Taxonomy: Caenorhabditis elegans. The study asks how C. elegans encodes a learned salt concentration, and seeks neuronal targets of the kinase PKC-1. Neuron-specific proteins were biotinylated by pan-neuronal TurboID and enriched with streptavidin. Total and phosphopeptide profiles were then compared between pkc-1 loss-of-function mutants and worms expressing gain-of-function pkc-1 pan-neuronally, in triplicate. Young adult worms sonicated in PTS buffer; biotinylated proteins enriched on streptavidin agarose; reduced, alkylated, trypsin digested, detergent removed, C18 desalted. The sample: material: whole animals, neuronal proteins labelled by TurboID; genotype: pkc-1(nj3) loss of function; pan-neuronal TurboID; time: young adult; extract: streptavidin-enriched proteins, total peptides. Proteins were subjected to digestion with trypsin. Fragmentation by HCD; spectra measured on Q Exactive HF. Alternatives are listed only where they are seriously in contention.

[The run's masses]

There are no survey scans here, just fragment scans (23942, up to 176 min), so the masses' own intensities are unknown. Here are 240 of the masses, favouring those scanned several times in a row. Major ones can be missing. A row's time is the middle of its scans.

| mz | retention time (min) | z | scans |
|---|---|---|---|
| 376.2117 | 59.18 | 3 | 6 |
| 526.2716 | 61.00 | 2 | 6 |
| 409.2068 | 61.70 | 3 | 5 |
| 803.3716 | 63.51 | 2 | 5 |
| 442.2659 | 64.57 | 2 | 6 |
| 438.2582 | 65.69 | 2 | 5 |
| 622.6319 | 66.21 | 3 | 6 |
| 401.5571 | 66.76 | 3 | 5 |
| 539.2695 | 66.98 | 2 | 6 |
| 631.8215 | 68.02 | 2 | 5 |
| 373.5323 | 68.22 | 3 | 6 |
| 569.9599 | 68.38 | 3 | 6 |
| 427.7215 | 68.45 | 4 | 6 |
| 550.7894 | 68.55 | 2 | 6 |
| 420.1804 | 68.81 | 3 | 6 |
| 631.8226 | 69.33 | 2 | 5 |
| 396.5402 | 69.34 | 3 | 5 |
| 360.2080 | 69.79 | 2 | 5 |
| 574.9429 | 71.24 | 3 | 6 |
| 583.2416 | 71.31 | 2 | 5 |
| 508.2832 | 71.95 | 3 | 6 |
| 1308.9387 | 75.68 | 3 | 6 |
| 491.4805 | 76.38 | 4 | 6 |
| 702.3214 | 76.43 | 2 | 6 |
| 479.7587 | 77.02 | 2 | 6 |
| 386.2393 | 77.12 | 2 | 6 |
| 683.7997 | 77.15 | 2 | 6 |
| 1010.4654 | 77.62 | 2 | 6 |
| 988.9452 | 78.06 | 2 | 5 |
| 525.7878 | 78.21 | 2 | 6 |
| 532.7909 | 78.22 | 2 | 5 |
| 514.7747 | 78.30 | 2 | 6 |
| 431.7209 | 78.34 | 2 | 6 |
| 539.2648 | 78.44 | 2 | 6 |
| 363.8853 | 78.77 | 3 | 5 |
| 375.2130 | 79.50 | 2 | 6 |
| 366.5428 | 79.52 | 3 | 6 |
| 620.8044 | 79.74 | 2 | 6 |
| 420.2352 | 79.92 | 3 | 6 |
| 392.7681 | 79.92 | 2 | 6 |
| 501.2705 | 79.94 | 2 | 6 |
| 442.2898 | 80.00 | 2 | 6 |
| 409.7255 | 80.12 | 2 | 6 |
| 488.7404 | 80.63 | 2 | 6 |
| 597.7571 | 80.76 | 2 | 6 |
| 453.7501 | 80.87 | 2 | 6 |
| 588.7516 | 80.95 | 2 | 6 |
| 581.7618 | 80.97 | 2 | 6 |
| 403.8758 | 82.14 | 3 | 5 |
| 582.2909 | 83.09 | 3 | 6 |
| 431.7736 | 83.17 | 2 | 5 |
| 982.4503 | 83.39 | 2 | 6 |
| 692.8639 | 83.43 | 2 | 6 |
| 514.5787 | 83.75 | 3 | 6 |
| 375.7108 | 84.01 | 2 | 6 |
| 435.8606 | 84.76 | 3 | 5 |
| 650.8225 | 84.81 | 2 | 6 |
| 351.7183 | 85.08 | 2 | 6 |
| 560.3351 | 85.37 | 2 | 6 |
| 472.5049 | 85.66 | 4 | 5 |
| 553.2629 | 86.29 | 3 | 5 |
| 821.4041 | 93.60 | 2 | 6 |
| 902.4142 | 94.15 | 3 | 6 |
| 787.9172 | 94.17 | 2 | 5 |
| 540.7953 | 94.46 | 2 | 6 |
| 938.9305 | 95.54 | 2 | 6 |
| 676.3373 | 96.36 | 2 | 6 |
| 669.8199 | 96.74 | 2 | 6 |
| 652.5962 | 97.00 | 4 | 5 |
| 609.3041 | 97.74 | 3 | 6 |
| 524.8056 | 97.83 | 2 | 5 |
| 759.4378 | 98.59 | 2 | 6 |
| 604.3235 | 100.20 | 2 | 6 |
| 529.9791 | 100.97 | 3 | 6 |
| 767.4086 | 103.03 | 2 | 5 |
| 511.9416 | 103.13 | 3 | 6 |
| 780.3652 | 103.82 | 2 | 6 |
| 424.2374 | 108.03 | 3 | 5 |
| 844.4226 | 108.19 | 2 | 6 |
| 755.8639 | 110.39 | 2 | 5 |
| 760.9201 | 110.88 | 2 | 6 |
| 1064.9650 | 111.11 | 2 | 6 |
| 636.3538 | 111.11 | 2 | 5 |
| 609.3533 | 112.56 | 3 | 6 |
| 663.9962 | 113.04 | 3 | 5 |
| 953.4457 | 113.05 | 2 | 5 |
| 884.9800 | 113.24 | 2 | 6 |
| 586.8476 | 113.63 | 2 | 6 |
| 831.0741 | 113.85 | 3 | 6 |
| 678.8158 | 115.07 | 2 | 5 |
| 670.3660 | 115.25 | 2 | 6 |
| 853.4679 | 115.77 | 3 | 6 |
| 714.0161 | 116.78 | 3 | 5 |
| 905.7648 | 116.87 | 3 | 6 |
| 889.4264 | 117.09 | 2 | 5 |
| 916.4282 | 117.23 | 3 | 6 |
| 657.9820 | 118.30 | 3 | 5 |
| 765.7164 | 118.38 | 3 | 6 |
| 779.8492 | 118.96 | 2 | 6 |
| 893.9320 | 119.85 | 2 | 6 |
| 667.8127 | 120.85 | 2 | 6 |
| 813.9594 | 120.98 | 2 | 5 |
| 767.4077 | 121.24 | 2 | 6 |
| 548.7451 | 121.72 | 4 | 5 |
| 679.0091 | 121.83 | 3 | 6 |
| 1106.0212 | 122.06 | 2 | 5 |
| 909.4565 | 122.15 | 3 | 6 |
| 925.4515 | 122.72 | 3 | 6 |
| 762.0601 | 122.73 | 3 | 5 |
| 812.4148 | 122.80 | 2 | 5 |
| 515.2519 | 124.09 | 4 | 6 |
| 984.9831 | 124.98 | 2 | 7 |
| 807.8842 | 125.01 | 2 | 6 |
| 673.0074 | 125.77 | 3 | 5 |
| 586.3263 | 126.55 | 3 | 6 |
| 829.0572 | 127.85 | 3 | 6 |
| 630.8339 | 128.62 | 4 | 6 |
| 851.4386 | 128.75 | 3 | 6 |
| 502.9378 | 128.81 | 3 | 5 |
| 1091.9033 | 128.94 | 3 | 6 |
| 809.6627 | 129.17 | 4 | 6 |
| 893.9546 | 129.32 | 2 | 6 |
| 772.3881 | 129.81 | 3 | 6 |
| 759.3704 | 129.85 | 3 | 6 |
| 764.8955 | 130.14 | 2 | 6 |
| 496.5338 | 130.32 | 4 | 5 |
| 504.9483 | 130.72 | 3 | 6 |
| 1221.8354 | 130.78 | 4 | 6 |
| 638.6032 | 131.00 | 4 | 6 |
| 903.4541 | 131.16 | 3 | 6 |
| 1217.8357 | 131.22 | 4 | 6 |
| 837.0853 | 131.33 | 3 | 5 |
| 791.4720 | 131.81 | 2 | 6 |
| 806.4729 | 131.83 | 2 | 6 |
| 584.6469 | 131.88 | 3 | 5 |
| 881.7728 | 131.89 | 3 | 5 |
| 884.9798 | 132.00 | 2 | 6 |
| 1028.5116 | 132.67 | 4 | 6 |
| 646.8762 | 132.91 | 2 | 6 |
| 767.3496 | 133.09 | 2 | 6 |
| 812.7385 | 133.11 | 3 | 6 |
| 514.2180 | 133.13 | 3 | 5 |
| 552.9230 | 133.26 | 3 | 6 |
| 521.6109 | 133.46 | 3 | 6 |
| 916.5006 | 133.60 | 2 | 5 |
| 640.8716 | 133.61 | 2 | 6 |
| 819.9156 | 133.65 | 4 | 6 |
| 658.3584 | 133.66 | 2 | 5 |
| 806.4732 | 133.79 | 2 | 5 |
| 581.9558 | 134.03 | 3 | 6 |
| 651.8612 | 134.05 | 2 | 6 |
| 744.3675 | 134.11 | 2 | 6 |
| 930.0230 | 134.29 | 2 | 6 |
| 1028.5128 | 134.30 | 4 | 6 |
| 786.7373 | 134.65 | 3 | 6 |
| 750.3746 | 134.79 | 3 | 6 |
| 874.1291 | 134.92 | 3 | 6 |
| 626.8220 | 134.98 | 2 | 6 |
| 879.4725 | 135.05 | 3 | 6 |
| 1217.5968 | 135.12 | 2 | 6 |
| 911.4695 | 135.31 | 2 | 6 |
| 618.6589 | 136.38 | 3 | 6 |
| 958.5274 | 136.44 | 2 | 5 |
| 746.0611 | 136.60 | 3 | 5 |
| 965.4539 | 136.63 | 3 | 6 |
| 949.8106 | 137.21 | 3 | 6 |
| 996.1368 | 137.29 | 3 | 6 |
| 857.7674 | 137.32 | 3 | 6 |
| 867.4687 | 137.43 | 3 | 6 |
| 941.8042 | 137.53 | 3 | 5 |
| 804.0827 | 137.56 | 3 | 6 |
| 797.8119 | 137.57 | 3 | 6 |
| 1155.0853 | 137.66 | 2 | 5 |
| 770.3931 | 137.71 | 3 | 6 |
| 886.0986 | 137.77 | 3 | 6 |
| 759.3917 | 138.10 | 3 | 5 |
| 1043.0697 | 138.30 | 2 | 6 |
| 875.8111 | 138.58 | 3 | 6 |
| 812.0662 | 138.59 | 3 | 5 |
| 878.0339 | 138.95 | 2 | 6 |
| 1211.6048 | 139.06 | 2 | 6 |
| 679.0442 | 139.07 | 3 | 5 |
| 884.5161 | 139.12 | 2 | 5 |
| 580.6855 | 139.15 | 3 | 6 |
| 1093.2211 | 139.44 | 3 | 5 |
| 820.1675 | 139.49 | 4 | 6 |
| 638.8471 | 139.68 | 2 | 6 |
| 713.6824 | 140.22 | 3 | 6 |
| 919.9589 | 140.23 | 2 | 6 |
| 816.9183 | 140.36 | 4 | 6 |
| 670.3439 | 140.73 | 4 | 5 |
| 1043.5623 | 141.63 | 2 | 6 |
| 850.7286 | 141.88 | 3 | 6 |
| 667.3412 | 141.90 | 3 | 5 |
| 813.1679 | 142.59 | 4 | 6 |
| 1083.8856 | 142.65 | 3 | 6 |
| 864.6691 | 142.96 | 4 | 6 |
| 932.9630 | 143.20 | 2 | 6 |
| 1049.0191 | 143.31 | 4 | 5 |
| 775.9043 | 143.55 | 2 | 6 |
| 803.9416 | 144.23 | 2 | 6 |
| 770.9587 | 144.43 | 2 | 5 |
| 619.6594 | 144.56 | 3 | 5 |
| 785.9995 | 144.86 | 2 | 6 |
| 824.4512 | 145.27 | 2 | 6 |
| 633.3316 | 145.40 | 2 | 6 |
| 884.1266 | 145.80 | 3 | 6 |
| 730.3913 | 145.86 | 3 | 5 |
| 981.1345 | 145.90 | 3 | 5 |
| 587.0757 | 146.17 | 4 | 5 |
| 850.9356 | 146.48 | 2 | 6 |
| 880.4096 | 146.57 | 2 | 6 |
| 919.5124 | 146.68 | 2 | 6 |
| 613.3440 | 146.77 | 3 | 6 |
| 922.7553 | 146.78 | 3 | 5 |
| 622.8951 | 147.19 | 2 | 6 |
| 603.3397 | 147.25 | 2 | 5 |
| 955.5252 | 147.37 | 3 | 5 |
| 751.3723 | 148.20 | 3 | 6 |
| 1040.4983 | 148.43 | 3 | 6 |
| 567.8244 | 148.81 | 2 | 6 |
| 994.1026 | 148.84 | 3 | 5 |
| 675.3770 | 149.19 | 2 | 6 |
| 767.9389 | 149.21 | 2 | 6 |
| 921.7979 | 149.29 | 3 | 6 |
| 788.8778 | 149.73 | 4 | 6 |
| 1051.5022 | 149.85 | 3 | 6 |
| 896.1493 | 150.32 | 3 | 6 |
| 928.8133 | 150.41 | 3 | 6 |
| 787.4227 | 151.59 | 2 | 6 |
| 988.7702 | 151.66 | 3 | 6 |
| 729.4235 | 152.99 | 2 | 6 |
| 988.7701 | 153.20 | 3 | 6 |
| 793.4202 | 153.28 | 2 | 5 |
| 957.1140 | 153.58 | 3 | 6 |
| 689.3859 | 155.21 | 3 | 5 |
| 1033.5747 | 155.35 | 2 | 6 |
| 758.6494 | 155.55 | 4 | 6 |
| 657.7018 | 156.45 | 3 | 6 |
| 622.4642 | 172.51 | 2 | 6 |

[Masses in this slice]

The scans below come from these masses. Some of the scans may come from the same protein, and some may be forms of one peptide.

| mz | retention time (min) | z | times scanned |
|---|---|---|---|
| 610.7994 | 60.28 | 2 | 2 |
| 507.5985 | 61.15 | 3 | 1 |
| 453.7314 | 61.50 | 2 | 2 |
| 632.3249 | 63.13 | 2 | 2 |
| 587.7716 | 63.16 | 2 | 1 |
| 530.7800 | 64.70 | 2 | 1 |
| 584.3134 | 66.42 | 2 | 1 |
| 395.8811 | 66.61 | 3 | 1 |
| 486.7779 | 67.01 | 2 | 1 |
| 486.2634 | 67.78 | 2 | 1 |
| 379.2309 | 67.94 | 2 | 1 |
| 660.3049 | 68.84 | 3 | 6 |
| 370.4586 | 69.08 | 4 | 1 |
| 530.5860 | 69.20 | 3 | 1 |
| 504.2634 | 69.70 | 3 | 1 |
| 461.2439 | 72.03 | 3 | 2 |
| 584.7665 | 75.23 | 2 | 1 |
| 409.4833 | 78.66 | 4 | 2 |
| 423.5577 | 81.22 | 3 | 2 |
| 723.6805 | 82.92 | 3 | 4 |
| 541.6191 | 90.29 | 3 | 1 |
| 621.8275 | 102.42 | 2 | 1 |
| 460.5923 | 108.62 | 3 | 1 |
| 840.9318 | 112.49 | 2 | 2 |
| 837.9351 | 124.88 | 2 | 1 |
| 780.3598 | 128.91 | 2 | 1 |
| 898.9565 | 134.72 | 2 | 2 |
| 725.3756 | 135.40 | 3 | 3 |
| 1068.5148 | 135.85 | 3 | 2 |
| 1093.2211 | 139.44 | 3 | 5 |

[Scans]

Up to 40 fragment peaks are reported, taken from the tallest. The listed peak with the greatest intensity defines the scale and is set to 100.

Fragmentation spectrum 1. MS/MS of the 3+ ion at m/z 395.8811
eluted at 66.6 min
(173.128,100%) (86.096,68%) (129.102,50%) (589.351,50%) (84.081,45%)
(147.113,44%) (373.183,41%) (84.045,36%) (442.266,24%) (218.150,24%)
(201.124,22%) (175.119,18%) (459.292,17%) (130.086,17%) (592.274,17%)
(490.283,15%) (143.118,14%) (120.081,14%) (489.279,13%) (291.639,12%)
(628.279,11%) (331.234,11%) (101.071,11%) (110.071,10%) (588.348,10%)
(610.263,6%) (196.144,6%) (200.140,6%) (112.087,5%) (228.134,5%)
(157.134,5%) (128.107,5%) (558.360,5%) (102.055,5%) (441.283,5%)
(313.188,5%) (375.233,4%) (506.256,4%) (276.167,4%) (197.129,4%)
Peak assignments: no ion series assigned
Interpretation: none found

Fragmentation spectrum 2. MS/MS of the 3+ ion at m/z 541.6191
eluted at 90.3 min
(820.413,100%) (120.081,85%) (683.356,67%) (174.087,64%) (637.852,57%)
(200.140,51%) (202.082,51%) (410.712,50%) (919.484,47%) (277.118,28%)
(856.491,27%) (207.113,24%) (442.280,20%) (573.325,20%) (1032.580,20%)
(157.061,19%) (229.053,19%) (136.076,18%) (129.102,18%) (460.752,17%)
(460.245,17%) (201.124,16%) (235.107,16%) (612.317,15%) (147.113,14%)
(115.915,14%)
Peak assignments: 612.317 is y5; 683.356 is y6 +A; 820.413 is y7 +H; 410.712 is y7(2+); 919.484 is y8 +V; 460.245 is y8(2+); 1032.580 is y9 +L; 573.325 is y10(2+) +L; 637.852 is y11(2+) +E; 202.082 is b2 +NS; 174.087 is a2; 207.113 is SF-CO internal; 235.107 is SF internal; 277.118 is FE internal; 120.081 is imm. F
Interpretation: NSFELLVHAQTHAR
Certainty: almost certain
Source protein: Intersectin-1 (itsn-1, A0A0K3AS36)

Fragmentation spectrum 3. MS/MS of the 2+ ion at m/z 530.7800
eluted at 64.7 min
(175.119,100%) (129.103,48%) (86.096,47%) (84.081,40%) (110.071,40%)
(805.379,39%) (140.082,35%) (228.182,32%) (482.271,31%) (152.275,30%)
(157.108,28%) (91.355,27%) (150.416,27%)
Peak assignments: 175.119 is y1 +R; 805.379 is y6; 482.271 is b4; 157.108 is y1-H2O; 228.182 is a2
Interpretation: RVPEFQER
Certainty: highly likely
Source protein: Mediator of RNA polymerase II transcription subunit 4 (mdt-4, Q23523)

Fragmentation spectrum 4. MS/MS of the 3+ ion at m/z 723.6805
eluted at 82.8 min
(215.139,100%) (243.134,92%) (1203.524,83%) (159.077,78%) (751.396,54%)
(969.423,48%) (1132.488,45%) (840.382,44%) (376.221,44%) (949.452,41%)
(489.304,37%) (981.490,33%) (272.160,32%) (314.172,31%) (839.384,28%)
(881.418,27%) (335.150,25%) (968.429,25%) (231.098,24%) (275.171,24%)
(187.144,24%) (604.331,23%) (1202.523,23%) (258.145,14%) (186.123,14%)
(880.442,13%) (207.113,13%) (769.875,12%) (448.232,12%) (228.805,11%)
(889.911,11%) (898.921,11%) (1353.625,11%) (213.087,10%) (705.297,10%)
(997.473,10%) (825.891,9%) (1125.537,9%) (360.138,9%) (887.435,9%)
Peak assignments: 275.171 is y2 +QK; 376.221 is y3 +T; 489.304 is y4 +L; 604.331 is y5 +D; 751.396 is y6 +F; 880.442 is y7 +E; 981.490 is y8 +T; 1125.537 is y10 +GS; 1353.625 is y12 +NN; 769.875 is y14(2+) +GK; 898.921 is y16(2+) +EE; 949.452 is y17(2+) +T; 159.077 is b2 +SA; 272.160 is b3 +L; 258.145 is y2-NH3; 825.891 is y15-NH3(2+); 889.911 is y16-H2O(2+); 997.473 is y18-NH3(2+); 360.138 is TEE internal
Interpretation: SALTEEGKNNGSTEFDLTQK
Certainty: almost certain
Source protein: Large ribosomal subunit protein uL3 (rpl-3, P50880)

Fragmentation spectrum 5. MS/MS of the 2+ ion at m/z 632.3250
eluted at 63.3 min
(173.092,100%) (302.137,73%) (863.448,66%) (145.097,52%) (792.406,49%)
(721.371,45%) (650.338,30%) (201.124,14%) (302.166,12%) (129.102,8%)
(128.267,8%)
Peak assignments: 650.338 is y6; 721.371 is y7 +A; 792.406 is y8 +A; 863.448 is y9 +A; 173.092 is b2 +TA; 302.137 is b3 +E; 129.102 is y1-H2O; 145.097 is a2; 201.124 is TV internal
Interpretation: TAEVAAATSDTVK
Certainty: almost certain
Source protein: Uncharacterized protein F13E6.1 (F13E6.1, P55326)

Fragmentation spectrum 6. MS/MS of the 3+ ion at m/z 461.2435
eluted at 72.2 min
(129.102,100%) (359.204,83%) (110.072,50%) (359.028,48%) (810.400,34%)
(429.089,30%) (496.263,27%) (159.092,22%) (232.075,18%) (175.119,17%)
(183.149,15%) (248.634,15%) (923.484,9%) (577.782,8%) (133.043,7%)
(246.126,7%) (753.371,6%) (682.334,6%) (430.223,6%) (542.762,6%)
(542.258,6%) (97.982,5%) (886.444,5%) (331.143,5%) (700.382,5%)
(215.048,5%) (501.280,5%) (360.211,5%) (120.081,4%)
Peak assignments: 175.119 is y1 +R; 359.204 is y3 +PS; 496.263 is y4 +H; 248.634 is y4(2+); 682.334 is y5 +W; 753.371 is y6 +A; 810.400 is y7 +G; 923.484 is y8 +I; 542.258 is y9(2+) +C(cam); 577.782 is y10(2+) +A; 700.382 is b7; 232.075 is AC(cam) internal; 331.143 is VAC(cam) internal; 110.072 is imm. H; 133.043 is imm. C(cam); 159.092 is imm. W; 542.762 is y9(2+) 13C
Interpretation: KVAC(cam)IGAWHPSR
Certainty: almost certain
Source protein: Large ribosomal subunit protein uL3 (rpl-3, P50880)

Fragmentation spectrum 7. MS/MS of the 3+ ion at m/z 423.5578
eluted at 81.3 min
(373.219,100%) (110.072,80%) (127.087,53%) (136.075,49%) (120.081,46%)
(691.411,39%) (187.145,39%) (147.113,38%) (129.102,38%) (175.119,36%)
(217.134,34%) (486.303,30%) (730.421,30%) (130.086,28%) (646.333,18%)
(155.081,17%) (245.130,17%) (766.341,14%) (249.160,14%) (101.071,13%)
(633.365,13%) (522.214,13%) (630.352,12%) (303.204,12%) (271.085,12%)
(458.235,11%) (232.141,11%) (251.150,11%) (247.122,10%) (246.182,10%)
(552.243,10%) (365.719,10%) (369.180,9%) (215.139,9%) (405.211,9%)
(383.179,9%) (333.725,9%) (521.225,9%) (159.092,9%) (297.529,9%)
Peak assignments: 175.119 is y1 +R; 373.219 is y3 +PT; 486.303 is y4 +I; 633.365 is y5 +F; 730.421 is y6 +P; 365.719 is y6(2+); 271.085 is b2-H2O; 521.225 is b4-H2O; 522.214 is b4-NH3; 766.341 is b6-NH3; 383.179 is b6-H2O(2+); 101.071 is a1; 217.134 is PF-CO internal; 245.130 is PF internal; 251.150 is IH internal; 110.072 is imm. H; 120.081 is imm. F
Interpretation: QC(cam)IHPFIPTR
Certainty: almost certain
Source protein: Valine--tRNA ligase (glp-4, Q9U1Q4)

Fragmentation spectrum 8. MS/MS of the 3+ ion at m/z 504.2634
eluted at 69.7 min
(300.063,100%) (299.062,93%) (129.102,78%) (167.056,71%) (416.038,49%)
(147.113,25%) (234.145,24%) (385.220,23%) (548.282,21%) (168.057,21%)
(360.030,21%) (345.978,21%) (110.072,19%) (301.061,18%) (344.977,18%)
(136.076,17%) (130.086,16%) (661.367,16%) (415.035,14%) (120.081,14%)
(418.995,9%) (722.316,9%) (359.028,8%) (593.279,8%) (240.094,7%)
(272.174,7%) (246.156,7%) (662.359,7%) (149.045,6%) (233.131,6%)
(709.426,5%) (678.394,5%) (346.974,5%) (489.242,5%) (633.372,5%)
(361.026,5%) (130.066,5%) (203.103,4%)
Peak assignments: 147.113 is y1 +K; 234.145 is y2 +S; 593.279 is y5 +TEE; 722.316 is y6 +E; 385.220 is b3 +RID; 548.282 is b4 +Y; 661.367 is b5 +L; 129.102 is y1-H2O; 130.086 is y1-NH3; 633.372 is a5; 136.076 is imm. Y
Interpretation: RIDYLKETEESK
Certainty: almost certain
Source protein: ATP synthase F(0) complex subunit B2, mitochondrial (asb-2, Q19126)

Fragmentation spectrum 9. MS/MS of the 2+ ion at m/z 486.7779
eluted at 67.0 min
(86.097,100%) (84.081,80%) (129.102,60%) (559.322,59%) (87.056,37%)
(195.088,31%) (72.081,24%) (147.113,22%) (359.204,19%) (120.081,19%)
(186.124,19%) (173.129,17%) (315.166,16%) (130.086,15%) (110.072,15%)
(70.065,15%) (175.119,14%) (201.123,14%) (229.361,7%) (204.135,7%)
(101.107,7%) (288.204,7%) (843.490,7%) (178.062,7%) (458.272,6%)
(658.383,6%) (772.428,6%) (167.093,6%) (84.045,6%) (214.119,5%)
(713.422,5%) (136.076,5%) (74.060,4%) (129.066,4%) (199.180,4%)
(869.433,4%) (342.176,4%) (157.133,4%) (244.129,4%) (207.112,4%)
Peak assignments: 175.119 is y1 +R; 359.204 is y3 +PS; 458.272 is y4 +V; 559.322 is y5 +T; 658.383 is y6 +V; 772.428 is y7 +N; 201.123 is b2 +LS; 315.166 is b3 +N; 342.176 is y3-NH3; 173.129 is a2; 186.124 is NV-CO internal; 214.119 is NV internal; 70.065 is imm. P; 72.081 is imm. V; 74.060 is imm. T; 86.097 is imm. L/I; 87.056 is imm. N
Interpretation: LSNVTVPSR
Certainty: almost certain
Source protein: Protein F37C4.5 (F37C4.5, O44400)

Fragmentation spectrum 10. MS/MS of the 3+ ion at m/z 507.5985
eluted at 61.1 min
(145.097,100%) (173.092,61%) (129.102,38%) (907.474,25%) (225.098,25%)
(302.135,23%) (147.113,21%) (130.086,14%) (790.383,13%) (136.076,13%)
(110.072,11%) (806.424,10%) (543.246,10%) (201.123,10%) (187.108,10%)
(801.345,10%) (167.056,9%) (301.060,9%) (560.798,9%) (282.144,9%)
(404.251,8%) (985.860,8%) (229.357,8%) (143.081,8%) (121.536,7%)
Compared with scan 5, this peptide measures about 257.14 Da heavier. The peaks in common include that scan's b2 and b3. Moved by the same mass: scan 5's y6 to 907.474 (y8 here).
Peak assignments: 147.113 is y1 +K; 404.251 is y3 +KE; 806.424 is y7; 907.474 is y8 +T; 560.798 is y11(2+) +AAA; 173.092 is b2 +TA; 302.135 is b3 +E; 129.102 is y1-H2O; 130.086 is y1-NH3; 145.097 is a2; 143.081 is AA internal; 201.123 is TV internal
Interpretation: TAEVAAATSDTVKEK
Certainty: almost certain
Source protein: Uncharacterized protein F13E6.1 (F13E6.1, P55326)

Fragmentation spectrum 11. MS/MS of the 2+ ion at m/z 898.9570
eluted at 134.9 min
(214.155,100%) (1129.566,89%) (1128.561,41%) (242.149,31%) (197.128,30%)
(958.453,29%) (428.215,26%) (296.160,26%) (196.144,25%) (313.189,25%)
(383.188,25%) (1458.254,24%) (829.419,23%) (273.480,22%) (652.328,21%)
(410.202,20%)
Peak assignments: 829.419 is y7; 958.453 is y8 +E; 1128.561 is y10 +GL; 242.149 is b2 +QL; 313.189 is b3 +A; 428.215 is b4 +D; 296.160 is b3-NH3; 410.202 is b4-H2O; 652.328 is b6-NH3; 214.155 is a2
Interpretation: QLADQLGLEFFETSAK
Certainty: highly likely
Source protein: Ras-related protein Rab-3 (rab-3, Q94986)

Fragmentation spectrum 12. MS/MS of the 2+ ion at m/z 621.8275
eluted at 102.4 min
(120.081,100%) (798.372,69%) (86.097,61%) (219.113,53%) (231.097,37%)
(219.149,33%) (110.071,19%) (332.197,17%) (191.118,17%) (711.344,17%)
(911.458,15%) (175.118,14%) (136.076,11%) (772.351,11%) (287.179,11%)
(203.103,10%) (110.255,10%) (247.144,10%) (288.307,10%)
Peak assignments: 175.118 is y1 +R; 711.344 is y6; 798.372 is y7 +S; 911.458 is y8 +L; 219.113 is b2 +FA; 332.197 is b3 +L; 191.118 is a2; 86.097 is imm. L/I; 120.081 is imm. F; 136.076 is imm. Y
Interpretation: FALLSYTSQGR
Certainty: almost certain
Source protein: Valine--tRNA ligase (glp-4, Q9U1Q4)

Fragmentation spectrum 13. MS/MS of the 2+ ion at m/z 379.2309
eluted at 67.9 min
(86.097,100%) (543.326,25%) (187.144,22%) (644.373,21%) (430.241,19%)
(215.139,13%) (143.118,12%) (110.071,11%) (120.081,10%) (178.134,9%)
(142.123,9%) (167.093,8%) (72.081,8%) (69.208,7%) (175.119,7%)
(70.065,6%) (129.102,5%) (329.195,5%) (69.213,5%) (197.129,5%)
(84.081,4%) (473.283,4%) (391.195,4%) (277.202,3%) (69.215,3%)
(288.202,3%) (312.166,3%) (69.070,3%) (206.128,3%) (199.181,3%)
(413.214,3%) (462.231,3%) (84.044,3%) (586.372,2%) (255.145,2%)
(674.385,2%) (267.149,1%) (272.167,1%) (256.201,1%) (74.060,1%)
Peak assignments: 175.119 is y1 +R; 329.195 is y3 +GP; 430.241 is y4 +T; 543.326 is y5 +I; 644.373 is y6 +T; 215.139 is b2 +IT; 255.145 is y2-NH3; 312.166 is y3-NH3; 413.214 is y4-NH3; 197.129 is b2-H2O; 187.144 is a2; 70.065 is imm. P; 74.060 is imm. T; 86.097 is imm. L/I
Interpretation: ITITGPR
Certainty: almost certain
Source protein: K Homology domain-containing protein (vgln-1, Q17832)

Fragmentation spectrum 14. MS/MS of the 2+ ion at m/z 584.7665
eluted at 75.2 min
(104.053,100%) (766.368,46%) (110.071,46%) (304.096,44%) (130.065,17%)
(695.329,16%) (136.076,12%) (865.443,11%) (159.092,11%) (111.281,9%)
Peak assignments: 695.329 is y6; 766.368 is y7 +A; 865.443 is y8 +V; 304.096 is b3 +DGM; 104.053 is imm. M
Interpretation: DGMVATGDQFK
Certainty: highly likely
Source protein: Receptor-type tyrosine-protein phosphatase-like ida-1 (ida-1, G5EGJ5)

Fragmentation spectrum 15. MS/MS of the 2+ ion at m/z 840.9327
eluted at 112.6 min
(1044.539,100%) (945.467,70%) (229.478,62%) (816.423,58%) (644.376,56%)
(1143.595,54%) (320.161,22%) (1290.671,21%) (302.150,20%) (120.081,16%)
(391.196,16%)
Peak assignments: 644.376 is y6; 816.423 is y8 +GD; 945.467 is y9 +E; 1044.539 is y10 +V; 1143.595 is y11 +V; 1290.671 is y12 +F; 320.161 is b3 +AFT; 391.196 is b4 +A; 302.150 is b3-H2O; 120.081 is imm. F
Interpretation: AFTAFVVEGDTPGLTR
Certainty: highly likely
Source protein: Medium-chain specific acyl-CoA dehydrogenase, mitochondrial (acdh-7, Q22781)

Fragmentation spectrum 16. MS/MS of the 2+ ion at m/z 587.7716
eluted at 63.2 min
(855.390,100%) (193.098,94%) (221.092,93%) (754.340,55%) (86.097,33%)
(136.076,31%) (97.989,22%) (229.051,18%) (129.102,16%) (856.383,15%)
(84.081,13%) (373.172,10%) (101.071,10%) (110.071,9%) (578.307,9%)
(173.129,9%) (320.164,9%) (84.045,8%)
Peak assignments: 754.340 is y7; 855.390 is y8 +T; 221.092 is b2 +GY; 320.164 is b3 +V; 129.102 is y1-H2O; 373.172 is y3-NH3; 193.098 is a2; 84.045 is imm. Q-NH3; 84.081 is imm. K-NH3; 101.071 is imm. Q; 136.076 is imm. Y
Interpretation: GYVTGGSYQDK
Certainty: highly likely
Source protein: Peptidase C1A papain C-terminal domain-containing protein (cpr-9, Q20950)

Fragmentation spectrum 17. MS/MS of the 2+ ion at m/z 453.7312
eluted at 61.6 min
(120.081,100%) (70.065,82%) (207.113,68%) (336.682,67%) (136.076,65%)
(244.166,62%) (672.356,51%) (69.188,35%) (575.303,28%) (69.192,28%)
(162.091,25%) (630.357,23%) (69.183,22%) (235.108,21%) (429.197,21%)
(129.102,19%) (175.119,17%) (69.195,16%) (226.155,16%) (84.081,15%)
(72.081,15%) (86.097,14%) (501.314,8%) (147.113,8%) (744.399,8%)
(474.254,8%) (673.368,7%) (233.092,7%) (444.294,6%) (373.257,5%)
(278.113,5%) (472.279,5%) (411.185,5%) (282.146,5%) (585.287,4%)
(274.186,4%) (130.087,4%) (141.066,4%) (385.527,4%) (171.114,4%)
Peak assignments: 147.113 is y1 +K; 244.166 is y2 +P; 474.254 is y4 +TE; 575.303 is y5 +T; 672.356 is y6 +P; 336.682 is y6(2+); 235.108 is b2 +FS; 129.102 is y1-H2O; 130.087 is y1-NH3; 226.155 is y2-H2O; 207.113 is a2; 429.197 is PTTE internal; 70.065 is imm. P; 84.081 is imm. K-NH3; 120.081 is imm. F
Interpretation: FSPTTEPK
Certainty: almost certain
Source protein: Glutathione peroxidase 2 (gpx-2, O62327)

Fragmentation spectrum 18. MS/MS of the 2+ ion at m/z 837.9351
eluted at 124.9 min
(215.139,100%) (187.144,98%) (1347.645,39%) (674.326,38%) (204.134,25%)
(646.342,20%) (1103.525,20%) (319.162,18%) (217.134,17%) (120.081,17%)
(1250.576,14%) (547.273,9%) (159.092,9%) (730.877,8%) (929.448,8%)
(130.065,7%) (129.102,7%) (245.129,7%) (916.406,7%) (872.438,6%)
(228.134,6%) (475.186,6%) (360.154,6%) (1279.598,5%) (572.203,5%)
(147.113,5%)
Peak assignments: 147.113 is y1 +K; 204.134 is y2 +G; 319.162 is y3 +D; 547.273 is y5 +DI; 646.342 is y6 +V; 1103.525 is y10; 1347.645 is y12 +PF; 674.326 is y12(2+); 215.139 is b2 +TI; 129.102 is y1-H2O; 187.144 is a2; 217.134 is PF-CO internal; 228.134 is NI internal; 245.129 is PF internal; 360.154 is PFD internal; 475.186 is PFDD internal; 120.081 is imm. F
Interpretation: TILPFDDNIVDIDGK
Certainty: almost certain
Source protein: Receptor-type tyrosine-protein phosphatase-like ida-1 (ida-1, G5EGJ5)

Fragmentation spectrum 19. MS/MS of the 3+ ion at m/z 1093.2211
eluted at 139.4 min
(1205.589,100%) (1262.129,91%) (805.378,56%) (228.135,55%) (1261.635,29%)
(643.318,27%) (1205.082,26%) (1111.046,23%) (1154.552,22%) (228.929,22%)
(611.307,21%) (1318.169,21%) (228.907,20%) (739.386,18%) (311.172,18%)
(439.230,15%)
Peak assignments: 611.307 is y5; 805.378 is y7 +GH; 1111.046 is y20(2+); 1154.552 is y21(2+) +S; 1205.082 is y22(2+) +T; 1261.635 is y23(2+) +L; 1318.169 is y24(2+) +L; 228.135 is b2 +IN; 643.318 is b5 +TQW; 311.172 is b3-H2O; 439.230 is b4-H2O; 739.386 is b6-NH3
Interpretation: INTQWLLTSGTTEANAWK(cam)STLVGHDTFTK
Certainty: less likely
Not ruled out: INTQWLLTSGTTE(cam)ANAWKSTLVGHDTFTK - less likely
Source protein: Streptavidin (P22629, Streptomyces avidinii), a common contaminant, if the peptide is right

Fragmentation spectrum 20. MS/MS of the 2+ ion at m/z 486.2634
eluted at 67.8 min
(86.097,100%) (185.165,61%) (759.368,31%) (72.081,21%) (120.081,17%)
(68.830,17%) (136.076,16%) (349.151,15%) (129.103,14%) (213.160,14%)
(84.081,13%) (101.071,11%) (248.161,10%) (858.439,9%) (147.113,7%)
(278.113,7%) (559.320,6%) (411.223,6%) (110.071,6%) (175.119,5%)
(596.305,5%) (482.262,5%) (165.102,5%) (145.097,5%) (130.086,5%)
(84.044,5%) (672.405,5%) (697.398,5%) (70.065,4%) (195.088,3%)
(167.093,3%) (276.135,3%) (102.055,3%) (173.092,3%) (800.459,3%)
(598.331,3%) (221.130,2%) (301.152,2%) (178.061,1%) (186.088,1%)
Peak assignments: 147.113 is y1 +K; 248.161 is y2 +T; 411.223 is y3 +Y; 482.262 is y4 +A; 596.305 is y5 +N; 759.368 is y6 +Y; 858.439 is y7 +V; 213.160 is b2 +IV; 129.103 is y1-H2O; 130.086 is y1-NH3; 185.165 is a2; 186.088 is NA internal; 278.113 is YN internal; 349.151 is YNA internal; 72.081 is imm. V; 84.081 is imm. K-NH3; 86.097 is imm. L/I; 136.076 is imm. Y
Interpretation: IVYNAYTK
Certainty: almost certain
Source protein: 32 kDa beta-galactoside-binding lectin lec-3 (lec-3, Q09581)

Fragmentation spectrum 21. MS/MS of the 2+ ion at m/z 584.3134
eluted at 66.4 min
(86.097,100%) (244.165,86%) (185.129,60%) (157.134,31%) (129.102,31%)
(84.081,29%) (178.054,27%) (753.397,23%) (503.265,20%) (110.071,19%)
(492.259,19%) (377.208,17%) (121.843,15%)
Peak assignments: 244.165 is y2 +PK; 503.265 is y4 +VC(cam); 377.208 is y6(2+) +HI; 185.129 is b2 +LA; 129.102 is y1-H2O; 157.134 is a2; 84.081 is imm. K-NH3; 86.097 is imm. L/I; 110.071 is imm. H
Interpretation: LATEHIVC(cam)PK
Certainty: highly likely
Source protein: K Homology domain-containing protein (vgln-1, Q17832)

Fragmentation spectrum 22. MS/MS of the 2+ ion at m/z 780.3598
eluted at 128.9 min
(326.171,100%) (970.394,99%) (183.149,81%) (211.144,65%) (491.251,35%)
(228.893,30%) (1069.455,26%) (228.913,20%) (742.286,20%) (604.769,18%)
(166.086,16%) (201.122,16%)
Peak assignments: 166.086 is y1 +F; 491.251 is y4 +PLD; 742.286 is b6; 970.394 is b8 +ID; 1069.455 is b9 +V; 201.122 is a2; 183.149 is PL-CO internal; 211.144 is PL internal; 326.171 is PLD internal
Interpretation: DLTHC(cam)DIDVPLDF
Certainty: more likely than not
Source protein: SMP-30/Gluconolactonase/LRE-like region domain-containing protein (poml-3, B1V898), if the peptide is right

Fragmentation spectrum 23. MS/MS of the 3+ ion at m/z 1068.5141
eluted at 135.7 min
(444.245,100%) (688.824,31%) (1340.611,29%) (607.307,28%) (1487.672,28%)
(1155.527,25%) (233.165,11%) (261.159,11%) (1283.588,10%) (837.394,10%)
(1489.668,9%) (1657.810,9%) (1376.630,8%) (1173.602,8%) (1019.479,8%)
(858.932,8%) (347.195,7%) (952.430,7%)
Peak assignments: 347.195 is y3 +AEK; 444.245 is y4 +P; 607.307 is y5 +Y; 837.394 is y7 +TE; 1155.527 is y10 +GFN; 1283.588 is y12 +GA; 1340.611 is y13 +G; 1487.672 is y14 +F; 261.159 is b2 +LF; 1019.479 is b10; 1376.630 is b14; 233.165 is a2
Interpretation: LFASDTANQAATNAVQIFGGAGFNTEYPAEK
Certainty: highly likely
Source protein: Medium-chain specific acyl-CoA dehydrogenase, mitochondrial (acdh-7, Q22781)

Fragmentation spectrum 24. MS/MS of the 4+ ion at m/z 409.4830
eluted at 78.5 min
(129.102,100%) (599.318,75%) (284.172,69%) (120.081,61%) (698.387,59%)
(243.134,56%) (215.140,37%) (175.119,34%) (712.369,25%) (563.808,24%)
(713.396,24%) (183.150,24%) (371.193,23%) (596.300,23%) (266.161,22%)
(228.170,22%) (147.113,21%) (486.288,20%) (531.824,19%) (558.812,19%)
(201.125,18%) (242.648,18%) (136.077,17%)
Peak assignments: 147.113 is y1 +K; 284.172 is y2 +H; 242.648 is y4(2+) +SL; 599.318 is y5 +D; 698.387 is y6 +V; 243.134 is b2 +IE; 371.193 is b3 +Q; 129.102 is y1-H2O; 266.161 is y2-H2O; 215.140 is a2; 201.125 is SL internal; 228.170 is VK internal
Interpretation: IEQVKEPIVDSLHK
Certainty: almost certain
Source protein: Reticulon-like protein (ret-1, G5EDI2)

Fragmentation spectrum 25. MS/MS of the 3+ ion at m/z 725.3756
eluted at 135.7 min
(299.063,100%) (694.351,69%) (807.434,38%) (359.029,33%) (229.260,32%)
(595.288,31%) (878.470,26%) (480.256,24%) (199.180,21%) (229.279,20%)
Peak assignments: 480.256 is y4; 595.288 is y5 +D; 694.351 is y6 +V; 807.434 is y7 +L; 878.470 is y8 +A; 199.180 is a2
Interpretation: LIEDHTVTSTAQALVDSFAR
Certainty: highly likely
Source protein: TGF-beta-activated kinase 1 and MAP3K7-binding protein 1 (tap-1, G5EEM6)

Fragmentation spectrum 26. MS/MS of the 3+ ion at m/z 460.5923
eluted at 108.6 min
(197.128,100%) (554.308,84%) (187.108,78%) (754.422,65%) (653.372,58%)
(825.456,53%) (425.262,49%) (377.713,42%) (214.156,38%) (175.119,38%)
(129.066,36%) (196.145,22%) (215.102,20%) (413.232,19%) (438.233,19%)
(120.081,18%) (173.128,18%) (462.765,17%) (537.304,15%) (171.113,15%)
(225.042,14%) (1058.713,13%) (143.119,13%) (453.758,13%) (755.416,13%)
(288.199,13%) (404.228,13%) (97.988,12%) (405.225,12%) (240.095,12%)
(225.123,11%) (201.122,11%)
Peak assignments: 175.119 is y1 +R; 288.199 is y2 +L; 425.262 is y3 +H; 554.308 is y4 +E; 653.372 is y5 +V; 754.422 is y6 +T; 377.713 is y6(2+); 825.456 is y7 +A; 413.232 is y7(2+); 462.765 is y8(2+) +V; 404.228 is y7-H2O(2+); 453.758 is y8-H2O(2+); 225.123 is b2-NH3; 438.233 is b4-H2O; 537.304 is b5-H2O; 214.156 is a2; 143.119 is VA-CO internal; 171.113 is VA internal; 173.128 is TV-CO internal; 187.108 is DV-CO internal; 201.122 is TV internal; 215.102 is DV internal
Interpretation: QIDVVATVEHLR
Certainty: almost certain
Source protein: Receptor-type tyrosine-protein phosphatase-like ida-1 (ida-1, G5EGJ5)

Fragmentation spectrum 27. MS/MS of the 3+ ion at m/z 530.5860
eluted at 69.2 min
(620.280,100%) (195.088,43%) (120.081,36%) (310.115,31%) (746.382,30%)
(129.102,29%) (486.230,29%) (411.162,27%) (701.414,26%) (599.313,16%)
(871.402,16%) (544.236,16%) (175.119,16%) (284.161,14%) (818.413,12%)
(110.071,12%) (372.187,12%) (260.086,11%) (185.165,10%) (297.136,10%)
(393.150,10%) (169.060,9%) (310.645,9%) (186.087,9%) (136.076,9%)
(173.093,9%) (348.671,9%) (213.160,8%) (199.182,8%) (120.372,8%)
Peak assignments: 175.119 is y1 +R; 620.280 is y5; 310.645 is y5(2+); 818.413 is y7 +VV; 544.236 is b5; 871.402 is b8 +PMV
Interpretation: GKEDNPMVVPTC(cam)SR
Certainty: highly likely
Source protein: Valine--tRNA ligase (glp-4, Q9U1Q4)

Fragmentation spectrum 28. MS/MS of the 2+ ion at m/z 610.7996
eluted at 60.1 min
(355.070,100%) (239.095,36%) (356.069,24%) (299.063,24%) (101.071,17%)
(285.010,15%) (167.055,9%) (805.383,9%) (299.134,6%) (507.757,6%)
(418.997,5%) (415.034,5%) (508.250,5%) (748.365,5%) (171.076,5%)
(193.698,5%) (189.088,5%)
Peak assignments: 189.088 is b2 +TS; 748.365 is b7; 507.757 is y8-H2O(2+); 508.250 is y8-NH3(2+); 171.076 is b2-H2O
Interpretation: TSTSTRNYYK
Certainty: less likely
Source protein: DUF4148 domain-containing protein (CELE_Y57E12AL.2, Q9N338), if the peptide is right

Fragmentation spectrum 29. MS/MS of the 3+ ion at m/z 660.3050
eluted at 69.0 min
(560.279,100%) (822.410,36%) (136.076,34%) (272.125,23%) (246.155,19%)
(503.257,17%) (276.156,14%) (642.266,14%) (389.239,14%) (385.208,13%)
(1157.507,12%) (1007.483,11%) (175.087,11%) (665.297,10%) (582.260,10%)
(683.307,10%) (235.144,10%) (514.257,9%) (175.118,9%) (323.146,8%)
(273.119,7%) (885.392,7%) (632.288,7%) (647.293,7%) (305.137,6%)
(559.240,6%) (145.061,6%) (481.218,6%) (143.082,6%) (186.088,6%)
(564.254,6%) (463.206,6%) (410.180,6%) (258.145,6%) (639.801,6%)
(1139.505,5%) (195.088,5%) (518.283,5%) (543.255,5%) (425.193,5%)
Peak assignments: no ion series assigned
Interpretation: no peptide assigned

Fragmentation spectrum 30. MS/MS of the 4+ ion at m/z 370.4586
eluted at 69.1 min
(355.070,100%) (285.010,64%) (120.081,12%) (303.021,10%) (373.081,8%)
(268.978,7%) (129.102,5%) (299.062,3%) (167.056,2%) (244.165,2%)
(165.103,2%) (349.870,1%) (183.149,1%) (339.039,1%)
Peak assignments: 244.165 is y2 +PK; 349.870 is y10(3+); 129.102 is y1-H2O; 120.081 is imm. F
Interpretation: FQGVPLKGEAHAPK
Certainty: about even
Source protein: ATP synthase F(0) complex subunit B2, mitochondrial (asb-2, Q19126), if the peptide is right

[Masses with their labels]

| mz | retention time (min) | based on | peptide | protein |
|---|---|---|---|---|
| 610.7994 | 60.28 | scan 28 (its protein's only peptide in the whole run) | TSTSTRNYYK (only a guess) | DUF4148 domain-containing protein (Q9N338), if the peptide is right (rests on one peptide) |
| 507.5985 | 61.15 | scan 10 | TAEVAAATSDTVKEK | F13E6.1 |
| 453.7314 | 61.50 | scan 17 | FSPTTEPK | gpx-2 |
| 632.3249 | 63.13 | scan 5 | TAEVAAATSDTVK | F13E6.1 |
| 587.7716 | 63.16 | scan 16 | GYVTGGSYQDK | cpr-9 |
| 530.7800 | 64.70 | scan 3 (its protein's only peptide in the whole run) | RVPEFQER | mdt-4 (rests on one peptide) |
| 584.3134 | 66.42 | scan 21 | LATEHIVC(cam)PK | vgln-1 |
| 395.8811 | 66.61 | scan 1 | unknown | - |
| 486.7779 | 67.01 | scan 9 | LSNVTVPSR | F37C4.5 |
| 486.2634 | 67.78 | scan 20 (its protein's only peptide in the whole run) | IVYNAYTK | lec-3 (rests on one peptide) |
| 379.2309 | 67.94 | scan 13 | ITITGPR | vgln-1 |
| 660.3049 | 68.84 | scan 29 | unknown | - |
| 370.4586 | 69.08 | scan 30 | FQGVPLKGEAHAPK (uncertain) | asb-2, if the peptide is right |
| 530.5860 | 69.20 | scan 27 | GKEDNPMVVPTC(cam)SR | glp-4 |
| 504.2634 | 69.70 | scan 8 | RIDYLKETEESK | asb-2 |
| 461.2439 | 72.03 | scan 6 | KVAC(cam)IGAWHPSR | rpl-3 |
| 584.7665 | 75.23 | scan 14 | DGMVATGDQFK | ida-1 |
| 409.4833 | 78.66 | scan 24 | IEQVKEPIVDSLHK | ret-1 |
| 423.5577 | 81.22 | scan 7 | QC(cam)IHPFIPTR | glp-4 |
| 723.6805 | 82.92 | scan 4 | SALTEEGKNNGSTEFDLTQK | rpl-3 |
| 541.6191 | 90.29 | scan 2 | NSFELLVHAQTHAR | itsn-1 |
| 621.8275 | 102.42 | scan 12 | FALLSYTSQGR | glp-4 |
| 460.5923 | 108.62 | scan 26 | QIDVVATVEHLR | ida-1 |
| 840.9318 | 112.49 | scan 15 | AFTAFVVEGDTPGLTR | acdh-7 |
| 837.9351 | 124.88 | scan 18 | TILPFDDNIVDIDGK | ida-1 |
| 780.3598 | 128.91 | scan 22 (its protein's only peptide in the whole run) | DLTHC(cam)DIDVPLDF (uncertain) | poml-3, if the peptide is right (rests on one peptide) |
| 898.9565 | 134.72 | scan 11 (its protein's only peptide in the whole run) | QLADQLGLEFFETSAK | rab-3 (rests on one peptide) |
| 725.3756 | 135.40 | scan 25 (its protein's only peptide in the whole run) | LIEDHTVTSTAQALVDSFAR | tap-1 (rests on one peptide) |
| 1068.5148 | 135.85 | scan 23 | LFASDTANQAATNAVQIFGGAGFNTEYPAEK | acdh-7 |
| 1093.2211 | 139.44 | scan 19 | INTQWLLTSGTTEANAWK(cam)STLVGHDTFTK (only a guess) | Streptavidin (P22629) of Streptomyces avidinii, a contaminant, if the peptide is right |

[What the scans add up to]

- Scans 4 and 6: 2 peptides of Large ribosomal subunit protein uL3 (rpl-3, P50880). These scans cover residues 250-261 and 290-309 of its 401 residues.
- Scans 5 and 10: 2 peptides of Uncharacterized protein F13E6.1 (F13E6.1, P55326). These scans cover residues 124-138 of its 195 residues.
- Scans 7, 12 and 27: 3 peptides of Valine--tRNA ligase (glp-4, Q9U1Q4). These scans cover residues 344-353, 434-447 and 704-714 of its 1050 residues.
- Scans 13 and 21: 2 peptides of K Homology domain-containing protein (vgln-1, Q17832). These scans cover residues 181-187 and 207-216 of its 1220 residues.
- Scans 14, 18 and 26: 3 peptides of Receptor-type tyrosine-protein phosphatase-like ida-1 (ida-1, G5EGJ5). These scans cover residues 531-545, 722-733 and 737-747 of its 767 residues.
- Scans 15 and 23: 2 peptides of Medium-chain specific acyl-CoA dehydrogenase, mitochondrial (acdh-7, Q22781). These scans cover residues 205-220 and 346-376 of its 412 residues.